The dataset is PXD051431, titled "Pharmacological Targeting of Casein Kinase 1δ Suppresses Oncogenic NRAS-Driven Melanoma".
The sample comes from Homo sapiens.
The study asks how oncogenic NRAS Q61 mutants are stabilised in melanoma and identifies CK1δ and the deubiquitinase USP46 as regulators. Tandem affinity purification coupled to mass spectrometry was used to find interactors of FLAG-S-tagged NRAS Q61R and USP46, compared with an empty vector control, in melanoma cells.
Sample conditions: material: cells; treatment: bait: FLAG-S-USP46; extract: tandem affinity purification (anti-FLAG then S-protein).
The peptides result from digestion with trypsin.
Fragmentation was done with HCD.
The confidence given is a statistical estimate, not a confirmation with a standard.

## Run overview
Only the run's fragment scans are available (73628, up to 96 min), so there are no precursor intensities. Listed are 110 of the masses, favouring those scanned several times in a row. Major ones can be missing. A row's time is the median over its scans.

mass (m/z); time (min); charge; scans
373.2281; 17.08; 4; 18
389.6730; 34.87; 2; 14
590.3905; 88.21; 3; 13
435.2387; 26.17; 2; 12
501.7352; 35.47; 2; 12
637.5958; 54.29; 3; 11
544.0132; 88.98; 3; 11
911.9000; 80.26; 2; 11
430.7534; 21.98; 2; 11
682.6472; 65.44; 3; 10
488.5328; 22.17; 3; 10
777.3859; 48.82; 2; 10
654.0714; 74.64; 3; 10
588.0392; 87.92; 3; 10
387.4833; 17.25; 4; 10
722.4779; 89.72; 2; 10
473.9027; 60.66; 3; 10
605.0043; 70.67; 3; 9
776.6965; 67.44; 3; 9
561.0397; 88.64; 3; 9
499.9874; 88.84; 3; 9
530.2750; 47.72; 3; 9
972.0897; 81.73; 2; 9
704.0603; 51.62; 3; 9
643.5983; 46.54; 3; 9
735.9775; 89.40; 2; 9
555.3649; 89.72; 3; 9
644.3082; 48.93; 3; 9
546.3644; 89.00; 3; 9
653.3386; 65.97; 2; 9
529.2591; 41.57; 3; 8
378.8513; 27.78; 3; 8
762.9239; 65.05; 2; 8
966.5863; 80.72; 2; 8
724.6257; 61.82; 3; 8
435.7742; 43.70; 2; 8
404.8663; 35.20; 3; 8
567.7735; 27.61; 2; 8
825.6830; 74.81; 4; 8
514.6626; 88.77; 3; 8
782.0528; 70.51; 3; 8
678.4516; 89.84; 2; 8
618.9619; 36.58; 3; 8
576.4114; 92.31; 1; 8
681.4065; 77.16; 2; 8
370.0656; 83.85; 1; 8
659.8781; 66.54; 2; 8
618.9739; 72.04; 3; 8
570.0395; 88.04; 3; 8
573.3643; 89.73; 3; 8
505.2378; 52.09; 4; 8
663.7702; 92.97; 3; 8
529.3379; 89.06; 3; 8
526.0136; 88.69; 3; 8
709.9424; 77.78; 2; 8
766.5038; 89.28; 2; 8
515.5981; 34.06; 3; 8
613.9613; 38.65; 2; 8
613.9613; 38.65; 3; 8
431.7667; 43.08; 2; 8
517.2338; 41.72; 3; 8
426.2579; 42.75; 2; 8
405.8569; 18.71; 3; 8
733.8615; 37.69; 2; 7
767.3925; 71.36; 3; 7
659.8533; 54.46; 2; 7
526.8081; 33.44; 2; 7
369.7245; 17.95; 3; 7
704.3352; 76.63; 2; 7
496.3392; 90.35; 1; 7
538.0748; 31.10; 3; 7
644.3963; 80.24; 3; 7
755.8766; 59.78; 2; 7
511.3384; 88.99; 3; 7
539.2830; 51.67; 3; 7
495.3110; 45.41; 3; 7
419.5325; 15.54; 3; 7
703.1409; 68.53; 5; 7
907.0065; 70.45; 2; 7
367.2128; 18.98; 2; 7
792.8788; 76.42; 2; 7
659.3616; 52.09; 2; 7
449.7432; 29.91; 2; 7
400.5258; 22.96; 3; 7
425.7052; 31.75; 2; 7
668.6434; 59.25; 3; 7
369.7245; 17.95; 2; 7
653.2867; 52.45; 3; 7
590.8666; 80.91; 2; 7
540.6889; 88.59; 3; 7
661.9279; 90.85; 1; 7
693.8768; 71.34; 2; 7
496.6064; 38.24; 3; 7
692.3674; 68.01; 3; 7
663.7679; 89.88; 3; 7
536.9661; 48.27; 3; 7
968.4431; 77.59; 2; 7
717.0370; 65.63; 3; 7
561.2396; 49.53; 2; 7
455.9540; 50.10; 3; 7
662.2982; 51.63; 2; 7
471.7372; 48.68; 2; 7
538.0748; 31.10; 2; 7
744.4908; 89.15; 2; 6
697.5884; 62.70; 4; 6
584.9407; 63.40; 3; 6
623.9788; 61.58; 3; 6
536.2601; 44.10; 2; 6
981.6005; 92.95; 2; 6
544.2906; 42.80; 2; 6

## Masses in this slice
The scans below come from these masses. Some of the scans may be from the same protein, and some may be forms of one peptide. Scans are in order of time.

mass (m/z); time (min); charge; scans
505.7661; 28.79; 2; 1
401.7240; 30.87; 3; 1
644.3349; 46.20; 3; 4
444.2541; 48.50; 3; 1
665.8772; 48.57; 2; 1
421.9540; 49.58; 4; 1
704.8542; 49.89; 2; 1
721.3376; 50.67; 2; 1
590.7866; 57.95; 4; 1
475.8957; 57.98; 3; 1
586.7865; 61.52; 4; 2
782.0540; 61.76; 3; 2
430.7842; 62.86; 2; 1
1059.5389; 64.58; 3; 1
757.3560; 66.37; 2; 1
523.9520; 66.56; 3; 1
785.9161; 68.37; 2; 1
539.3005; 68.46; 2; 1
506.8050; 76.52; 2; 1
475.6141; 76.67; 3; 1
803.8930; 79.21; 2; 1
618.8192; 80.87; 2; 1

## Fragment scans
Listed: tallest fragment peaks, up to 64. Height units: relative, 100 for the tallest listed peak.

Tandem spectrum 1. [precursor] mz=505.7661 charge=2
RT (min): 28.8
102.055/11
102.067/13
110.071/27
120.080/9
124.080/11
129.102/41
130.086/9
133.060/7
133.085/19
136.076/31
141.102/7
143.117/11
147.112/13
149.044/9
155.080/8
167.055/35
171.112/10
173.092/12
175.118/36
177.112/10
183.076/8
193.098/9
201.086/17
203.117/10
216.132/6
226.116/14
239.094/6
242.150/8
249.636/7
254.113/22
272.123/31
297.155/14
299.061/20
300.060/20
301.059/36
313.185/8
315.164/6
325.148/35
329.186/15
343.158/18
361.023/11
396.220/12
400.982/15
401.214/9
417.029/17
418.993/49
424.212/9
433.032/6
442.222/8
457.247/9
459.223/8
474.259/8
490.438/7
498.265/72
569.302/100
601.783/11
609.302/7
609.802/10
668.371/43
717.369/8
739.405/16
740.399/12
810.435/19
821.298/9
Labelled peaks:
a1	102.055
int. AV-CO	143.117
int. AV	171.112
a2	173.092
y1	175.118
b2-H2O	183.076
b2	201.086
int. AAV	242.150
b3-H2O	254.113
b3	272.123
int. AAAV	313.185
a4	315.164
b4-H2O	325.148
b4	343.158
y3	401.214
b5-H2O	424.212
b5	442.222
y4	498.265
y5	569.302
y6	668.371
y7	739.405
y8	810.435
Assignment: EAAAVAPPER
Probability correct: 0.99
Other contenders: none close
Source protein: Neurabin-2 (PPP1R9B, Q96SB3)

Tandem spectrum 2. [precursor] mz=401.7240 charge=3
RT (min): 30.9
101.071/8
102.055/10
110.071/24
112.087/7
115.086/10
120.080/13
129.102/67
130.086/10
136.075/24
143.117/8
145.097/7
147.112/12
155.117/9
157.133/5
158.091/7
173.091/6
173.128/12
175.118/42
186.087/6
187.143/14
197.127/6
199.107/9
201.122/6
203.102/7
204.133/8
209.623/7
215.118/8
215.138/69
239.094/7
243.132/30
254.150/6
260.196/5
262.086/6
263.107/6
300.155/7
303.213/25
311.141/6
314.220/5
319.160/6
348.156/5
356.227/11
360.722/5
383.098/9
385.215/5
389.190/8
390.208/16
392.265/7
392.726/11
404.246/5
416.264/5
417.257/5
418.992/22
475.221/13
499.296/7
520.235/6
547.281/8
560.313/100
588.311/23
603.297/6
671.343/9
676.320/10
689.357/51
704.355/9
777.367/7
Labelled peaks: none
Assignment: unknown

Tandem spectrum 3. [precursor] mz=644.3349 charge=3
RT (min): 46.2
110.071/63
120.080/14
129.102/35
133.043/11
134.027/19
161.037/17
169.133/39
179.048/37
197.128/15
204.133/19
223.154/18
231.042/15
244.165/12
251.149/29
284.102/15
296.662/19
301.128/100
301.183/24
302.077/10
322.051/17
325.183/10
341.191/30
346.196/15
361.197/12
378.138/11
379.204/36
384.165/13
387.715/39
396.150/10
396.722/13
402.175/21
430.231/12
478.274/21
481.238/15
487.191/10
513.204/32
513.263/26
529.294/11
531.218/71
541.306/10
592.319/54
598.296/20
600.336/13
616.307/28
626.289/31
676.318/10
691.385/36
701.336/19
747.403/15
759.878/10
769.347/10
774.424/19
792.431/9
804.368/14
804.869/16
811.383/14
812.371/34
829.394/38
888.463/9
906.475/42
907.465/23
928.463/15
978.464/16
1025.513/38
Labelled peaks:
Imm-H	110.071
y1-H2O	129.102
Imm-C(cam)	133.043
int. PV-CO	169.133
int. PV	197.128
y2	204.133
a2	223.154
b2	251.149
b5++	296.662
int. PVQ	325.183
y3	341.191
b6++	346.196
b3-H2O	361.197
b3	379.204
b7-H2O++	387.715
b7++	396.722
b4	478.274
y9++	513.263
y5	541.306
b5	592.319
b6	691.385
y6	701.336
b7-H2O	774.424
b7	792.431
y7-H2O	811.383
y7-NH3	812.371
y7	829.394
b8-H2O	888.463
b8	906.475
y8	928.463
y9	1025.513
Assignment: HLQVNVTNPVQC(cam)SLHGK
Probability correct: 0.99
Other contenders: none close
Source protein: Unconventional myosin-Id (MYO1D, O94832)

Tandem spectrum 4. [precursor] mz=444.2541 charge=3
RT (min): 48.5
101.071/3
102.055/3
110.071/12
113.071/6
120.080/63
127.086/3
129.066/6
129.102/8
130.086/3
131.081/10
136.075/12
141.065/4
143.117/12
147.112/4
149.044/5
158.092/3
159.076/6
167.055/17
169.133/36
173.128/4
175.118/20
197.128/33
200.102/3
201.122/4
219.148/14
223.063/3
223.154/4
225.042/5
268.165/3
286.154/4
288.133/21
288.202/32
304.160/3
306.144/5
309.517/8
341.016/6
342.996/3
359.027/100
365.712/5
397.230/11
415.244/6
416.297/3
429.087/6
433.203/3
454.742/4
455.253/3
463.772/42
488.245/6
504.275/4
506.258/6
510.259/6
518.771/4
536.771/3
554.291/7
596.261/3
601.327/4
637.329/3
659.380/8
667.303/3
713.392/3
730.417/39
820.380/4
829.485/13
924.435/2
Labelled peaks:
Imm-E	102.055
Imm-F	120.080
a2	131.081
b2-H2O	141.065
y1-NH3	158.092
b2	159.076
y1	175.118
int. PVA	268.165
b3-H2O	288.133
b3	306.144
y6++	365.712
y7++	415.244
y3	416.297
y8++	463.772
b6	601.327
y5	659.380
y6-NH3	713.392
y6	730.417
y7	829.485
Assignment: GTFVPVANELKR
Probability correct: 0.98
Other contenders: none close
Source protein: Unconventional myosin-Id (MYO1D, O94832)

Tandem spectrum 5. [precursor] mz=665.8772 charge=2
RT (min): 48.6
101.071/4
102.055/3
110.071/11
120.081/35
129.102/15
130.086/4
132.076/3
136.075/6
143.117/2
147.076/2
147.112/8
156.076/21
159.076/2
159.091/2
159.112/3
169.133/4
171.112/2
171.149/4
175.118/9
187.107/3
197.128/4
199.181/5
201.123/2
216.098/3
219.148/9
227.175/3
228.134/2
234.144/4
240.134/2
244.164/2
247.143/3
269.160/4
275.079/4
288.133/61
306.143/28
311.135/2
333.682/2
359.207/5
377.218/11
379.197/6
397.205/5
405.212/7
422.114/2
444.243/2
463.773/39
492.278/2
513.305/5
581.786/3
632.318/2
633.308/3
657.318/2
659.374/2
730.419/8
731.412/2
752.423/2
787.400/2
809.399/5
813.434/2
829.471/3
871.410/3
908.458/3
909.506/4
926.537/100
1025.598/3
The same neutral mass as scan 4, in a different charge state and at about the same time. Shared peaks include that scan's b2, b3, y1, y5, y6 and y8++.
Labelled peaks:
Imm-E	102.055
Imm-F	120.081
int. VA-CO	143.117
b2	159.076
int. VP-CO	169.133
int. VA	171.112
y1	175.118
int. VP	197.128
int. FV-CO	219.148
int. FV	247.143
b3-H2O	288.133
b3	306.143
a4	377.218
b4	405.212
y8++	463.773
y9++	513.305
y5	659.374
y6	730.419
y8-NH3	909.506
y8	926.537
y9	1025.598
Assignment: GTFVPVANELKR
Probability correct: 0.99
Other contenders: none close
Source protein: Unconventional myosin-Id (MYO1D, O94832)

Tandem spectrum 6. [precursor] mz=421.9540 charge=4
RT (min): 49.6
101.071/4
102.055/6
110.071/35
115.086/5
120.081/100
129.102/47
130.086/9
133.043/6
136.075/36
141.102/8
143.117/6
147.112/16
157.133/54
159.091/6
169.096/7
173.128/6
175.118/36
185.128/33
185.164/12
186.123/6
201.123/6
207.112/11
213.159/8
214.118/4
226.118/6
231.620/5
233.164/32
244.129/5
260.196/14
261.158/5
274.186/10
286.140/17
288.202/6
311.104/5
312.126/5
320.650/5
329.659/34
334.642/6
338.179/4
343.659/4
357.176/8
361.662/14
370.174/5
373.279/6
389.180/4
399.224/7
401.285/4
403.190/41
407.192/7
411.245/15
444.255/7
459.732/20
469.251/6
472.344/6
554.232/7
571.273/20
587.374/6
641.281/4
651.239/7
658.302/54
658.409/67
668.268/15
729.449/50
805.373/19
Labelled peaks:
Imm-H	110.071
Imm-F	120.081
Imm-C(cam)	133.043
Imm-Y	136.075
y1	175.118
int. VL-CO	185.164
int. NV-CO	186.123
int. VL	213.159
int. NV	214.118
b2-H2O	226.118
int. LF-CO	233.164
b2	244.129
int. LF	261.158
y2	274.186
y4++	286.140
int. YM(ox)	311.104
y5-H2O++	320.650
y5++	329.659
b5++	334.642
b3-H2O	389.180
y6++	403.190
b3	407.192
y3	411.245
y7++	459.732
b4	554.232
y4	571.273
y5-NH3	641.281
b5-NH3	651.239
y5	658.302
b5	668.268
y6	805.373
Assignment: DKYM(ox)NVLFSC(cam)HVR
Probability correct: 0.99
Other contenders: none close
Source protein: Unconventional myosin-Id (MYO1D, O94832)

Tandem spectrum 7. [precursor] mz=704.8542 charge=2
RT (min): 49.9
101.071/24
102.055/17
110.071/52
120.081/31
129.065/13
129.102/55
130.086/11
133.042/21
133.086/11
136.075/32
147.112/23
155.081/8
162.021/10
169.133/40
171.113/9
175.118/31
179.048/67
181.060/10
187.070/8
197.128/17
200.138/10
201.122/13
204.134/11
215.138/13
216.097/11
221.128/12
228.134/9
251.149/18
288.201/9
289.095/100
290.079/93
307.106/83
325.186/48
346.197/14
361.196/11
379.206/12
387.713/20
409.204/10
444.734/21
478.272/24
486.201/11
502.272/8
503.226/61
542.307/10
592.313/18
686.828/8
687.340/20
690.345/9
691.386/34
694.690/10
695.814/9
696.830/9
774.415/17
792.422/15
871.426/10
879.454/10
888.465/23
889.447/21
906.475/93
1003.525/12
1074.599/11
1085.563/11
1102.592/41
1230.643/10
Relative to scan 3, the neutral mass is about 522.29 Da lighter. Shared peaks include scan 3's b2, b3, b4, b5, b6, b6++, b7 and b8. Moved by the same mass: that scan's y6 to 179.048 (y1 here), y7 to 307.106 (y2 here), y9 to 503.226 (y4 here).
Labelled peaks:
Imm-Q	101.071
Imm-H	110.071
Imm-C(cam)	133.042
int. PV-CO	169.133
y1	179.048
int. PV	197.128
int. QV-CO	200.138
int. VT	201.122
int. TN	216.097
int. QV	228.134
b2	251.149
y2-H2O	289.095
y2-NH3	290.079
y2	307.106
int. PVQ	325.186
b6++	346.197
b3-H2O	361.196
b3	379.206
b7-H2O++	387.713
b8-H2O++	444.734
b4	478.272
y4-NH3	486.201
b9++	502.272
y4	503.226
b5	592.313
b6	691.386
b7-H2O	774.415
b7	792.422
b8-H2O	888.465
b8-NH3	889.447
b8	906.475
b9	1003.525
a10	1074.599
b10-NH3	1085.563
b10	1102.592
b11	1230.643
Assignment: HLQVNVTNPVQC(cam)
Probability correct: 0.99
Other contenders: none close
Source protein: Unconventional myosin-Id (MYO1D, O94832)

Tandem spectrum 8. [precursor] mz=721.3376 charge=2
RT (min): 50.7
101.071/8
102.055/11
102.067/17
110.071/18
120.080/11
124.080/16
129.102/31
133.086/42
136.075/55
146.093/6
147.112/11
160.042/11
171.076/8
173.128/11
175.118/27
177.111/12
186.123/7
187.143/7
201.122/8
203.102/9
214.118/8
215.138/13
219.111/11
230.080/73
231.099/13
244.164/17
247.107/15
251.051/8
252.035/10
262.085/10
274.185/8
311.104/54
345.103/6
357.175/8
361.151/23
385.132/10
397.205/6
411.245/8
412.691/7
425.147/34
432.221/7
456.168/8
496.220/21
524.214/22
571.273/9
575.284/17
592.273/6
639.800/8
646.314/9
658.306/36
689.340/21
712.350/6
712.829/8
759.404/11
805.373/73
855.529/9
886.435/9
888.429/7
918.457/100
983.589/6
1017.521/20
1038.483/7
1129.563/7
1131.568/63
Compared with scan 6, this peptide measures about 243.13 Da lighter. Recurring here: scan 6's y1, y2, y3, y4, y5 and y6. Moved by the same mass: scan 6's b4 to 311.104 (b2 here), b5 to 425.147 (b3 here).
Labelled peaks:
Imm-H	110.071
Imm-F	120.080
Imm-Y	136.075
y1	175.118
int. NV-CO	186.123
int. NV	214.118
b2-CH4SO	247.107
int. M(ox)N	262.085
y2	274.185
b2	311.104
b3-CH4SO	361.151
y3	411.245
b3	425.147
a4	496.220
b4	524.214
y4	571.273
y10++	639.800
y5	658.306
precursor-CH4SO++	689.340
precursor-NH3++	712.829
y6	805.373
y7	918.457
y8	1017.521
y9	1131.568
Assignment: YM(ox)NVLFSC(cam)HVR
Probability correct: 0.99
Other contenders: none close
Source protein: Unconventional myosin-Id (MYO1D, O94832)

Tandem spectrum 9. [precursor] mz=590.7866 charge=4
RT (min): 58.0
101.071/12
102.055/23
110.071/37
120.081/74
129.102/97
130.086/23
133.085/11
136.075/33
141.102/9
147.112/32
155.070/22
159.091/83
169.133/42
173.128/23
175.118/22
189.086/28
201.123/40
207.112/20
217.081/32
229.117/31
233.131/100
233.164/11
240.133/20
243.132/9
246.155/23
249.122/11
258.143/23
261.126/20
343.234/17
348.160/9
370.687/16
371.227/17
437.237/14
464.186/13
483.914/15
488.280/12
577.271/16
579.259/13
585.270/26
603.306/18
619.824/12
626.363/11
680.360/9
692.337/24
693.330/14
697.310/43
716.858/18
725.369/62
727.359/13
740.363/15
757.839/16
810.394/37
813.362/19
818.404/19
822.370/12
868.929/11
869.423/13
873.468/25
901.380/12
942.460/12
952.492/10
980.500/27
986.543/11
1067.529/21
Labelled peaks:
Imm-E	102.055
Imm-H	110.071
Imm-F	120.081
y1-H2O	129.102
y1-NH3	130.086
y1	147.112
Imm-W	159.091
a2	233.131
b2	261.126
b3	348.160
y8++	437.237
int. PNHD	464.186
y13+++	483.914
int. PNHDL	577.271
y11++	619.824
y13-NH3++	716.858
y13++	725.369
y14++	818.404
y15++	868.929
y15++ isotope	869.423
y8	873.468
y16++	942.460
y9	986.543
Assignment: M(ox)ISEFTWPNHDLPSDKEAVK
Probability correct: 0.99
Other contenders: none close
Source protein: Unconventional myosin-Id (MYO1D, O94832)
Probable co-eluting peptide: ISGLIYEETR [z=2] - y1 175.118, b2 201.123, b3 258.143, b4 371.227, y5 697.310, y6 810.394, y8 980.500, y9 1067.529

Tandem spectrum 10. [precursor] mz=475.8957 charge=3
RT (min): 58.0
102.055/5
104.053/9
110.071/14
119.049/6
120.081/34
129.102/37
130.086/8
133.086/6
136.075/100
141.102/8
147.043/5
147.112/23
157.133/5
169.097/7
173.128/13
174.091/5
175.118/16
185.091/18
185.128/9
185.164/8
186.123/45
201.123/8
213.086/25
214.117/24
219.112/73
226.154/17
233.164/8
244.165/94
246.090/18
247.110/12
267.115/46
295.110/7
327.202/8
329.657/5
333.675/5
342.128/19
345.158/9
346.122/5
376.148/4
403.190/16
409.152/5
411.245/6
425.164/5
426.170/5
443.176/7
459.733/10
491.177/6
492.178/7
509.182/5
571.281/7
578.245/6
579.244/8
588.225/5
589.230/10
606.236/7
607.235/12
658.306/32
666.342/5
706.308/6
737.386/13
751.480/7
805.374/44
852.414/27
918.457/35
Compared with scan 8, this peptide measures about 16.00 Da lighter. Shared peaks include that scan's y1, y3, y5, y6 and y7. Shifted by that mass: scan 8's b2 to 295.110, b3 to 409.152.
Labelled peaks:
Imm-M	104.053
Imm-H	110.071
Imm-F	120.081
Imm-Y	136.075
y1	175.118
a2	267.115
b2	295.110
int. NVL	327.202
y5++	329.657
int. MNV	345.158
y6++	403.190
b3	409.152
y3	411.245
y7++	459.733
y5	658.306
y6	805.374
y7	918.457
Assignment: YMNVLFSC(cam)HVR
Probability correct: 0.99
Other contenders: none close
Source protein: Unconventional myosin-Id (MYO1D, O94832)

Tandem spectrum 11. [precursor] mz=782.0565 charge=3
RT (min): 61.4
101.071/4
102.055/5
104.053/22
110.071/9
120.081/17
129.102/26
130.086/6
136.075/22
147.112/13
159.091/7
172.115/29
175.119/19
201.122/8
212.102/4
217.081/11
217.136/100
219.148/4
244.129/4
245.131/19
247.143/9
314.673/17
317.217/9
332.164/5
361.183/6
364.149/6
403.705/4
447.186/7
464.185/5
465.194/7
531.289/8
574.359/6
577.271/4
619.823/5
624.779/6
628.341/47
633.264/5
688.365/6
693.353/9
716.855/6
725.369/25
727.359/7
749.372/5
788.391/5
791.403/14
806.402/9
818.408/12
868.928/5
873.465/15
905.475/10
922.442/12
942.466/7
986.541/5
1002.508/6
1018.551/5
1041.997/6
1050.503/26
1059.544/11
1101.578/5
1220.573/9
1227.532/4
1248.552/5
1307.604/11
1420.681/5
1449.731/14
Compared with scan 9, the neutral mass is about 15.97 Da lighter. Recurring here: that scan's y1, y8, y9, y11++, y13++, y14++, y15++ and y16++.
Labelled peaks:
Imm-E	102.055
Imm-M	104.053
Imm-H	110.071
Imm-F	120.081
y1-H2O	129.102
y1-NH3	130.086
y1	147.112
Imm-W	159.091
int. IS	201.122
int. PN	212.102
int. SE	217.081
a2	217.136
int. DK	244.129
b2	245.131
y3	317.217
b3	332.164
int. SEF	364.149
int. PNHD	464.185
int. SEFT	465.194
y5	574.359
int. PNHDL	577.271
y11++	619.823
y13-NH3++	716.855
y13++	725.369
y14++	818.408
y15++	868.928
y8	873.465
y16++	942.466
y9	986.541
y18-NH3++	1041.997
y18++	1050.503
y10	1101.578
y13	1449.731
Assignment: MISEFTWPNHDLPSDKEAVK
Probability correct: 0.90
Other contenders: none close
Source protein: Unconventional myosin-Id (MYO1D, O94832)

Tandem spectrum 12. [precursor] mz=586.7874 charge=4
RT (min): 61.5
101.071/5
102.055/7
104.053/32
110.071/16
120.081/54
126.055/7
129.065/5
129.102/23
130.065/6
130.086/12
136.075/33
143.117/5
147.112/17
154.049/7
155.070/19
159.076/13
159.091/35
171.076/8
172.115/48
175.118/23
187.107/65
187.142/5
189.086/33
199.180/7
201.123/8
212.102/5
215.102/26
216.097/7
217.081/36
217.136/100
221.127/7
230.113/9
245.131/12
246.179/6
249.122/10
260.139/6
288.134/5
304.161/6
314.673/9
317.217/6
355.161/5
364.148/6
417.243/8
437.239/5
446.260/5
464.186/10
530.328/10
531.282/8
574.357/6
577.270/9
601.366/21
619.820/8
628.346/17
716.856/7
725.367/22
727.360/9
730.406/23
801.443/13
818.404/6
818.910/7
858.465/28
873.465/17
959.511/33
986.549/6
The same neutral mass as scan 11, in a different charge state and at about the same time. The peaks in common include scan 11's y1, y3, y5, y8, y9, y11++, y13++ and y14++.
Labelled peaks:
Imm-E	102.055
Imm-M	104.053
Imm-H	110.071
Imm-F	120.081
y1-H2O	129.102
y1-NH3	130.086
y1	147.112
Imm-W	159.091
a2	217.136
b2	245.131
y2	246.179
y3	317.217
int. SEF	364.148
y8++	437.239
y4	446.260
int. PNHD	464.186
y5	574.357
int. PNHDL	577.270
y11++	619.820
y13-NH3++	716.856
y13++	725.367
y14++	818.404
y14++ isotope	818.910
y8	873.465
y9	986.549
Assignment: MISEFTWPNHDLPSDKEAVK
Probability correct: 0.99
Other contenders: none close
Source protein: Unconventional myosin-Id (MYO1D, O94832)

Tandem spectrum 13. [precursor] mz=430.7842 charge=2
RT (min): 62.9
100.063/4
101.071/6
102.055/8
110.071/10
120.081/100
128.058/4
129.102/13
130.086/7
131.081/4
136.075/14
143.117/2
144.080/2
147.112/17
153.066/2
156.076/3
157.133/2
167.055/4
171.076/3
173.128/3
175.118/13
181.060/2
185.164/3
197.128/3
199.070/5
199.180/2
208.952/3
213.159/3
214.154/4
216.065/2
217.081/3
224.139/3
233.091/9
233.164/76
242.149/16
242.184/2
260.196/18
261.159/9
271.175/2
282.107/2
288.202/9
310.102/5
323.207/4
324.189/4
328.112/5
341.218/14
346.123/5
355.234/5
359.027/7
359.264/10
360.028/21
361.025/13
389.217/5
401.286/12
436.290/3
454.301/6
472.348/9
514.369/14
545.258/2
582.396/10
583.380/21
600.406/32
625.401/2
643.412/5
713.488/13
Labelled peaks:
Imm-Q	101.071
Imm-F	120.081
y1-H2O	129.102
y1-NH3	130.086
y1	147.112
int. LV-CO	185.164
int. LV	213.159
int. IQ-CO	214.154
a2	233.164
int. IQ	242.149
y2-H2O	242.184
y2	260.196
b2	261.159
int. QLV	341.218
int. IQL	355.234
y3	359.264
b3	389.217
int. IQLV	454.301
y4	472.348
y5-NH3	583.380
y5	600.406
y6	713.488
Assignment: FIQLVLK
Probability correct: 0.99
Other contenders: none close
Source protein: Unconventional myosin-Id (MYO1D, O94832)

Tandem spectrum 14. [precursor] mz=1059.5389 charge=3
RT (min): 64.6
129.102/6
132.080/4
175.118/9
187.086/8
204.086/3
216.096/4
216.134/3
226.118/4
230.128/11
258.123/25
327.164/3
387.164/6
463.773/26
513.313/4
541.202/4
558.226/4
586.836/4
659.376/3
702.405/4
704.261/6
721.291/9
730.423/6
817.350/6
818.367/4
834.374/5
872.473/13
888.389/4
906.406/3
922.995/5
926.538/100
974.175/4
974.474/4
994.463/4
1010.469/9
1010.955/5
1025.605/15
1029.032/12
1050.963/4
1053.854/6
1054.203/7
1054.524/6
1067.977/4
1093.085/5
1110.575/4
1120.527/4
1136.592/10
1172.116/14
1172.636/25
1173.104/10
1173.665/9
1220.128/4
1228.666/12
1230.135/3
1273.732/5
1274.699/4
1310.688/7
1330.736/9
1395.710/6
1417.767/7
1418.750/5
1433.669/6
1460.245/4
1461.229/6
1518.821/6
Compared with scan 4, the neutral mass is about 1845.85 Da heavier. The peaks in common include that scan's y1, y5, y6 and y8++.
Labelled peaks:
y1	175.118
int. SK	216.134
int. PQ	226.118
a2	230.128
b2	258.123
int. TPQ	327.164
b3	387.164
y8++	463.773
y9++	513.313
b5-NH3	541.202
b5	558.226
y10++	586.836
y5	659.376
b6-NH3	704.261
b6	721.291
y6	730.423
b7-NH3	817.350
b7	834.374
y16++	872.473
b8-NH3	888.389
y17++	922.995
y8	926.538
b19-NH3++	994.463
y9	1025.605
y19++	1029.032
precursor-NH3+++	1053.854
b20-NH3++	1067.977
y20++	1093.085
b10	1120.527
y21++	1136.592
y22++	1172.116
y23-NH3++	1220.128
y23++	1228.666
y11	1273.732
y12	1330.736
y26++	1395.710
y13	1417.767
b13	1433.669
y27++	1460.245
y14	1518.821
Assignment: AWEGNYLASKPDTPQTSGTFVPVANELKR
Probability correct: 0.99
Other contenders: none close
Source protein: Unconventional myosin-Id (MYO1D, O94832)

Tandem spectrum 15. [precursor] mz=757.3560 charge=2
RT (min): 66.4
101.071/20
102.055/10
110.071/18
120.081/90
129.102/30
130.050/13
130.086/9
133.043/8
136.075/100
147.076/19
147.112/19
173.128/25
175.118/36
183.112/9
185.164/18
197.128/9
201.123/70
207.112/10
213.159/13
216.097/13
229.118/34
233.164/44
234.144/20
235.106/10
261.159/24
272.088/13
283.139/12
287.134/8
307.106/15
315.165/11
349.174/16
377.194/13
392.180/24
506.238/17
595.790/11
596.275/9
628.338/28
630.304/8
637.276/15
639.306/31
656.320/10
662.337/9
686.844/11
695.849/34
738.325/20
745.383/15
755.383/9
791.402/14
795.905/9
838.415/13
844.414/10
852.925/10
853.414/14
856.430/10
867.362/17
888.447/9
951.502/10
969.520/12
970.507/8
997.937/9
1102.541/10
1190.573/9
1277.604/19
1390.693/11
Labelled peaks:
Imm-E	102.055
Imm-F	120.081
y1-H2O	129.102
y1-NH3	130.086
y1	147.112
a2	173.128
b2-H2O	183.112
b2	201.123
y2	234.144
y3	349.174
y6	662.337
Assignment: VTDEM(ox)FLEALN(deam)SK
Probability correct: 0.65
Other contenders: none close
Source protein: Unconventional myosin-Id (MYO1D, O94832), if the peptide is right

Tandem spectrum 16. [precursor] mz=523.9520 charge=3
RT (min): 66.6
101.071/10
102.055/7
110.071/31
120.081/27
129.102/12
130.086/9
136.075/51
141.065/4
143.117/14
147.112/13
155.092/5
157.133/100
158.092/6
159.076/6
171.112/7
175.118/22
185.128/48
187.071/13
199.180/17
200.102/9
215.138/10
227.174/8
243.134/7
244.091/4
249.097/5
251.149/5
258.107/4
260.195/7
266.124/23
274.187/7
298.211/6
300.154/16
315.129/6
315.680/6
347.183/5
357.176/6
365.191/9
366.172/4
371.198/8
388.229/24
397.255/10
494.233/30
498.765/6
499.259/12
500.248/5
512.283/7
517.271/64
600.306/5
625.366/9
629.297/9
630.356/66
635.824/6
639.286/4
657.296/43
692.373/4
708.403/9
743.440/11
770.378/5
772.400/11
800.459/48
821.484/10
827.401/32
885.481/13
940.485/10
Labelled peaks:
Imm-Q	101.071
Imm-E	102.055
Imm-H	110.071
Imm-Y	136.075
int. LG-CO	143.117
y1-NH3	158.092
int. LG	171.112
y1	175.118
int. LL-CO	199.180
int. LE-CO	215.138
int. LL	227.174
int. LE	243.134
int. EN	244.091
b2-NH3	249.097
b2	266.124
y2	274.187
y5++	315.680
b3-H2O	347.183
int. QVE	357.176
b3	365.191
y3	388.229
b4	494.233
y4-H2O	499.259
y4-NH3	500.248
y4	517.271
a5	629.297
y5	630.356
b5-H2O	639.286
b5	657.296
y6	743.440
b6	770.378
y7	800.459
b7	827.401
b8	940.485
Assignment: HQVEYLGLLENVR
Probability correct: 0.99
Other contenders: none close
Source protein: Unconventional myosin-Id (MYO1D, O94832)
Probable co-eluting peptide: ALLADAQLM(ox)LDHLK [z=3] - y1 147.112, b2 185.128, y2 260.195, b3 298.211, y3 397.255, y4 512.283, y5 625.366, y6 772.400, y7 885.481

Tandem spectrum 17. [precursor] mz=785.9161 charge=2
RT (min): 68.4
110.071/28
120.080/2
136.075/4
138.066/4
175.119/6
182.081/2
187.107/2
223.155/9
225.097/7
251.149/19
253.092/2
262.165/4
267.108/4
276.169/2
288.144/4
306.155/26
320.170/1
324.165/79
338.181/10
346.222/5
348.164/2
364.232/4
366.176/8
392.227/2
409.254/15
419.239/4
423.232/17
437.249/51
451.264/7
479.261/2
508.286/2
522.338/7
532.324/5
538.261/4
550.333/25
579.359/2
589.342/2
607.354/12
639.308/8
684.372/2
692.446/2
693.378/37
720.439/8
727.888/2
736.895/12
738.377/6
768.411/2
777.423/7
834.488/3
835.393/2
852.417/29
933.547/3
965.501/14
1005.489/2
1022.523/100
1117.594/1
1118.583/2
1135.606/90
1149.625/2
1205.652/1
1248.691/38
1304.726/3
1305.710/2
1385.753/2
Labelled peaks: none
Assignment: no peptide assigned

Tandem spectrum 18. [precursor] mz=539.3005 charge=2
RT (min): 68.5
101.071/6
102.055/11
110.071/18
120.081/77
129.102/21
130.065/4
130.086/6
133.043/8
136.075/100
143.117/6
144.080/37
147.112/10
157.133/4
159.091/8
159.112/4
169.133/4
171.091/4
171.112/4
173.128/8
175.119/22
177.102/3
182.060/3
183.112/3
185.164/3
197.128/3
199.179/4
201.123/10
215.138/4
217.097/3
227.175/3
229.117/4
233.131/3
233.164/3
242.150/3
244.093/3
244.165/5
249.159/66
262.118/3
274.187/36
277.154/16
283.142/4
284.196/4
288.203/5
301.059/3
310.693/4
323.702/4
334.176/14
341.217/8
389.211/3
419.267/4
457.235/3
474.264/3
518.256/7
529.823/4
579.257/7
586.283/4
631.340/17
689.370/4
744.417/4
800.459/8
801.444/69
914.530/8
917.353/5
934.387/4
Labelled peaks:
Imm-E	102.055
Imm-Y	136.075
int. LG-CO	143.117
int. LG	171.112
y1	175.119
int. LL-CO	199.179
int. LL	227.175
a2	249.159
y2	274.187
b2	277.154
int. LGL	284.196
b3	334.176
y3	389.211
y4	518.256
y5	631.340
y6	744.417
y7	801.444
y8	914.530
Assignment: YLGLLEN(deam)VR
Probability correct: 0.99
Other contenders: none close
Source protein: Unconventional myosin-Id (MYO1D, O94832) (or a close relative)

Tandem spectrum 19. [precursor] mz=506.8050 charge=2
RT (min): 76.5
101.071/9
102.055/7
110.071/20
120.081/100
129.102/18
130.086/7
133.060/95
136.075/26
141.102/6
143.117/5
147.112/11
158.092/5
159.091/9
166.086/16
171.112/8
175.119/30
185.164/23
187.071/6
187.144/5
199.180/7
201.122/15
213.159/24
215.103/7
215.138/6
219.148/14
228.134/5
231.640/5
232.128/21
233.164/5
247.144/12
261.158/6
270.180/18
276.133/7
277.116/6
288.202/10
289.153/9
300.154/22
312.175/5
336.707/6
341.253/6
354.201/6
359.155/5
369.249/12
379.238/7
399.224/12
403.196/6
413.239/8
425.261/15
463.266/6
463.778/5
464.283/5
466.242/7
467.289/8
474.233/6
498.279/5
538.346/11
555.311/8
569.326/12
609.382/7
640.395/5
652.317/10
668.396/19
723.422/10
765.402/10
Labelled peaks:
Imm-E	102.055
y1	133.060
a2	143.117
b2	171.112
y2-NH3	215.103
y2	232.128
int. LVG	270.180
b3	300.154
int. LVGV	369.249
int. GELV	399.224
b4	413.239
b6	569.326
b7	668.396
Assignment: IGELVGVLVN
Probability correct: 0.99
Other contenders: none close
Source protein: Unconventional myosin-Id (MYO1D, O94832)

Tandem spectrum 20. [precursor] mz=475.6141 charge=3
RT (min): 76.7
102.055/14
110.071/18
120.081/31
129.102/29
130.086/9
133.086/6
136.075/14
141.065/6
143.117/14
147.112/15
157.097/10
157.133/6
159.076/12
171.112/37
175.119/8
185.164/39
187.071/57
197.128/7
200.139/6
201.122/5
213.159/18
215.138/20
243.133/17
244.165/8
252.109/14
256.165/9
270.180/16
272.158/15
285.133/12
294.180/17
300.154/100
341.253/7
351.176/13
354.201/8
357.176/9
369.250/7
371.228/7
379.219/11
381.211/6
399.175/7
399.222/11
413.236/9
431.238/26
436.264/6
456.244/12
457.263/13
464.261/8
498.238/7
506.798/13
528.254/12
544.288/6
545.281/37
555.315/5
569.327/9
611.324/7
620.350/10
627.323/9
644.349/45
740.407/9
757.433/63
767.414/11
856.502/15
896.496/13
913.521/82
Relative to scan 19, this peptide measures about 412.23 Da heavier. Shared peaks include that scan's b2, b3, b4 and b6. Moved by the same mass: scan 19's y1 to 545.281 (y4 here), y2 to 644.349 (y5 here).
Labelled peaks:
Imm-E	102.055
Imm-H	110.071
Imm-F	120.081
y1-H2O	129.102
y1-NH3	130.086
a2	143.117
y1	147.112
int. VG	157.097
int. GE-CO	159.076
b2	171.112
int. LV-CO	185.164
int. GE	187.071
int. LV	213.159
int. EL-CO	215.138
int. EL	243.133
int. NH	252.109
int. VGV	256.165
int. LVG	270.180
a3	272.158
int. HF	285.133
y2	294.180
b3	300.154
int. VNH	351.176
int. LVGV	369.250
y6++	379.219
int. NHF	399.175
int. GELV	399.222
b4	413.236
y3	431.238
y8++	457.263
int. LVNH	464.261
y9++	506.798
y4-NH3	528.254
y4	545.281
b6	569.327
y5-NH3	627.323
y5	644.349
y6-NH3	740.407
y6	757.433
y7	856.502
y8-NH3	896.496
y8	913.521
Assignment: IGELVGVLVNHFK
Probability correct: 0.99
Other contenders: none close
Source protein: Unconventional myosin-Id (MYO1D, O94832)

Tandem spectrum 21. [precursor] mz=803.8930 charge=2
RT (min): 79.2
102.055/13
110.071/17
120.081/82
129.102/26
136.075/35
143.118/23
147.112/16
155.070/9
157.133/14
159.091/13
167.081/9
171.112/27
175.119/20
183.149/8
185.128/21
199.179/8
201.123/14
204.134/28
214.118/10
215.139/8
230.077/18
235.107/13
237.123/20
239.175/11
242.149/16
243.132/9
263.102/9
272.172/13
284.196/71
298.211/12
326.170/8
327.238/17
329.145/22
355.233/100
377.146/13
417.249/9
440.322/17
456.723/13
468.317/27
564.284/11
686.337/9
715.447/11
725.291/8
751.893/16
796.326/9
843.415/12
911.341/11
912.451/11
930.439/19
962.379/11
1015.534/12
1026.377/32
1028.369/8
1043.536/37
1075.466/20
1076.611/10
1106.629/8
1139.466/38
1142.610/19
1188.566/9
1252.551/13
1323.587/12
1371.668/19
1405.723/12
Labelled peaks:
y1-H2O	129.102
a2	143.118
y1	147.112
b2	171.112
y2	204.134
b3	284.196
int. IIA	298.211
a4	327.238
b4	355.233
a5	440.322
b5	468.317
y6	725.291
y7	796.326
y9	1026.377
y10-CH4SO	1075.466
y10	1139.466
y11	1252.551
y12	1323.587
Assignment: GIIAILDDAC(cam)M(ox)N(deam)VGK
Probability correct: 0.85
Other contenders: none close
Source protein: Unconventional myosin-Id (MYO1D, O94832)

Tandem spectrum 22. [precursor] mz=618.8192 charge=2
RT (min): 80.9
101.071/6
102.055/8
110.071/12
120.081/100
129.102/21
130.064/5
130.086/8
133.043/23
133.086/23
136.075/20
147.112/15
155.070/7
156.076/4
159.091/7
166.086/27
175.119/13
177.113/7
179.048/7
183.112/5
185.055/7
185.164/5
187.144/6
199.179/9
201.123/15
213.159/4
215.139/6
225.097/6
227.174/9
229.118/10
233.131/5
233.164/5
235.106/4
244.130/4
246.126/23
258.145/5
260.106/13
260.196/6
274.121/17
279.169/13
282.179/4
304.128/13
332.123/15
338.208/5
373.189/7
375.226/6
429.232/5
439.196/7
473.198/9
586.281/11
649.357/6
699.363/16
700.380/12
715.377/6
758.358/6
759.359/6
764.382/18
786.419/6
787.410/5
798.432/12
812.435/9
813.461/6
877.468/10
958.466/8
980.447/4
Labelled peaks:
Imm-F	120.081
Imm-C(cam)	133.043
y1	166.086
y2	279.169
int. IVC(cam)	373.189
y3	439.196
b4	473.198
b5	586.281
b6	699.363
b7	798.432
b8	958.466
Assignment: DNKDLIVC(cam)LF
Probability correct: 0.99
Other contenders: none close
Source protein: Unconventional myosin-Id (MYO1D, O94832)

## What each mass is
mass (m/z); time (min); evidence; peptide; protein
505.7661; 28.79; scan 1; EAAAVAPPER; PPP1R9B
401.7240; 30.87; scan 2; unknown; -
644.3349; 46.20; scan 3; HLQVNVTNPVQC(cam)SLHGK; MYO1D
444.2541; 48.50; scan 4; GTFVPVANELKR; MYO1D
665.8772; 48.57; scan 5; GTFVPVANELKR; MYO1D
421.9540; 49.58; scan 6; DKYM(ox)NVLFSC(cam)HVR; MYO1D
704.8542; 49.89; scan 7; HLQVNVTNPVQC(cam); MYO1D
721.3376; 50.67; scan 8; YM(ox)NVLFSC(cam)HVR; MYO1D
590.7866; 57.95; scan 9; M(ox)ISEFTWPNHDLPSDKEAVK; MYO1D
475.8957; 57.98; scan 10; YMNVLFSC(cam)HVR; MYO1D
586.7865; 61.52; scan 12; MISEFTWPNHDLPSDKEAVK; MYO1D
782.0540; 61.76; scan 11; MISEFTWPNHDLPSDKEAVK; MYO1D
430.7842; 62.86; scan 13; FIQLVLK; MYO1D
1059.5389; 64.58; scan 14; AWEGNYLASKPDTPQTSGTFVPVANELKR; MYO1D
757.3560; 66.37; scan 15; VTDEM(ox)FLEALN(deam)SK (uncertain); MYO1D, if the peptide is right
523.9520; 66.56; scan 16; HQVEYLGLLENVR; MYO1D
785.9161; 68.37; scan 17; unknown; -
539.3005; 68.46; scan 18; YLGLLEN(deam)VR; MYO1D (or a close relative)
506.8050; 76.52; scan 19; IGELVGVLVN; MYO1D
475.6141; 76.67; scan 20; IGELVGVLVNHFK; MYO1D
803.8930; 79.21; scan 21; GIIAILDDAC(cam)M(ox)N(deam)VGK; MYO1D
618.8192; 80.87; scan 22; DNKDLIVC(cam)LF; MYO1D

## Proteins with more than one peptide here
- Scans 3, 4, 5, 6, 7, 8, 9, 10, 11, 12, 13, 14, 16, 18, 19, 20, 21 and 22: 14 peptides of Unconventional myosin-Id (MYO1D, O94832). These scans cover residues 411-417, 451-465, 608-620, 641-660, 822-850, 852-864, 923-932, 942-954 and 959-975 of its 1006 residues. 1 of the peptides could also come from a close relative. Scan 15 may belong here too.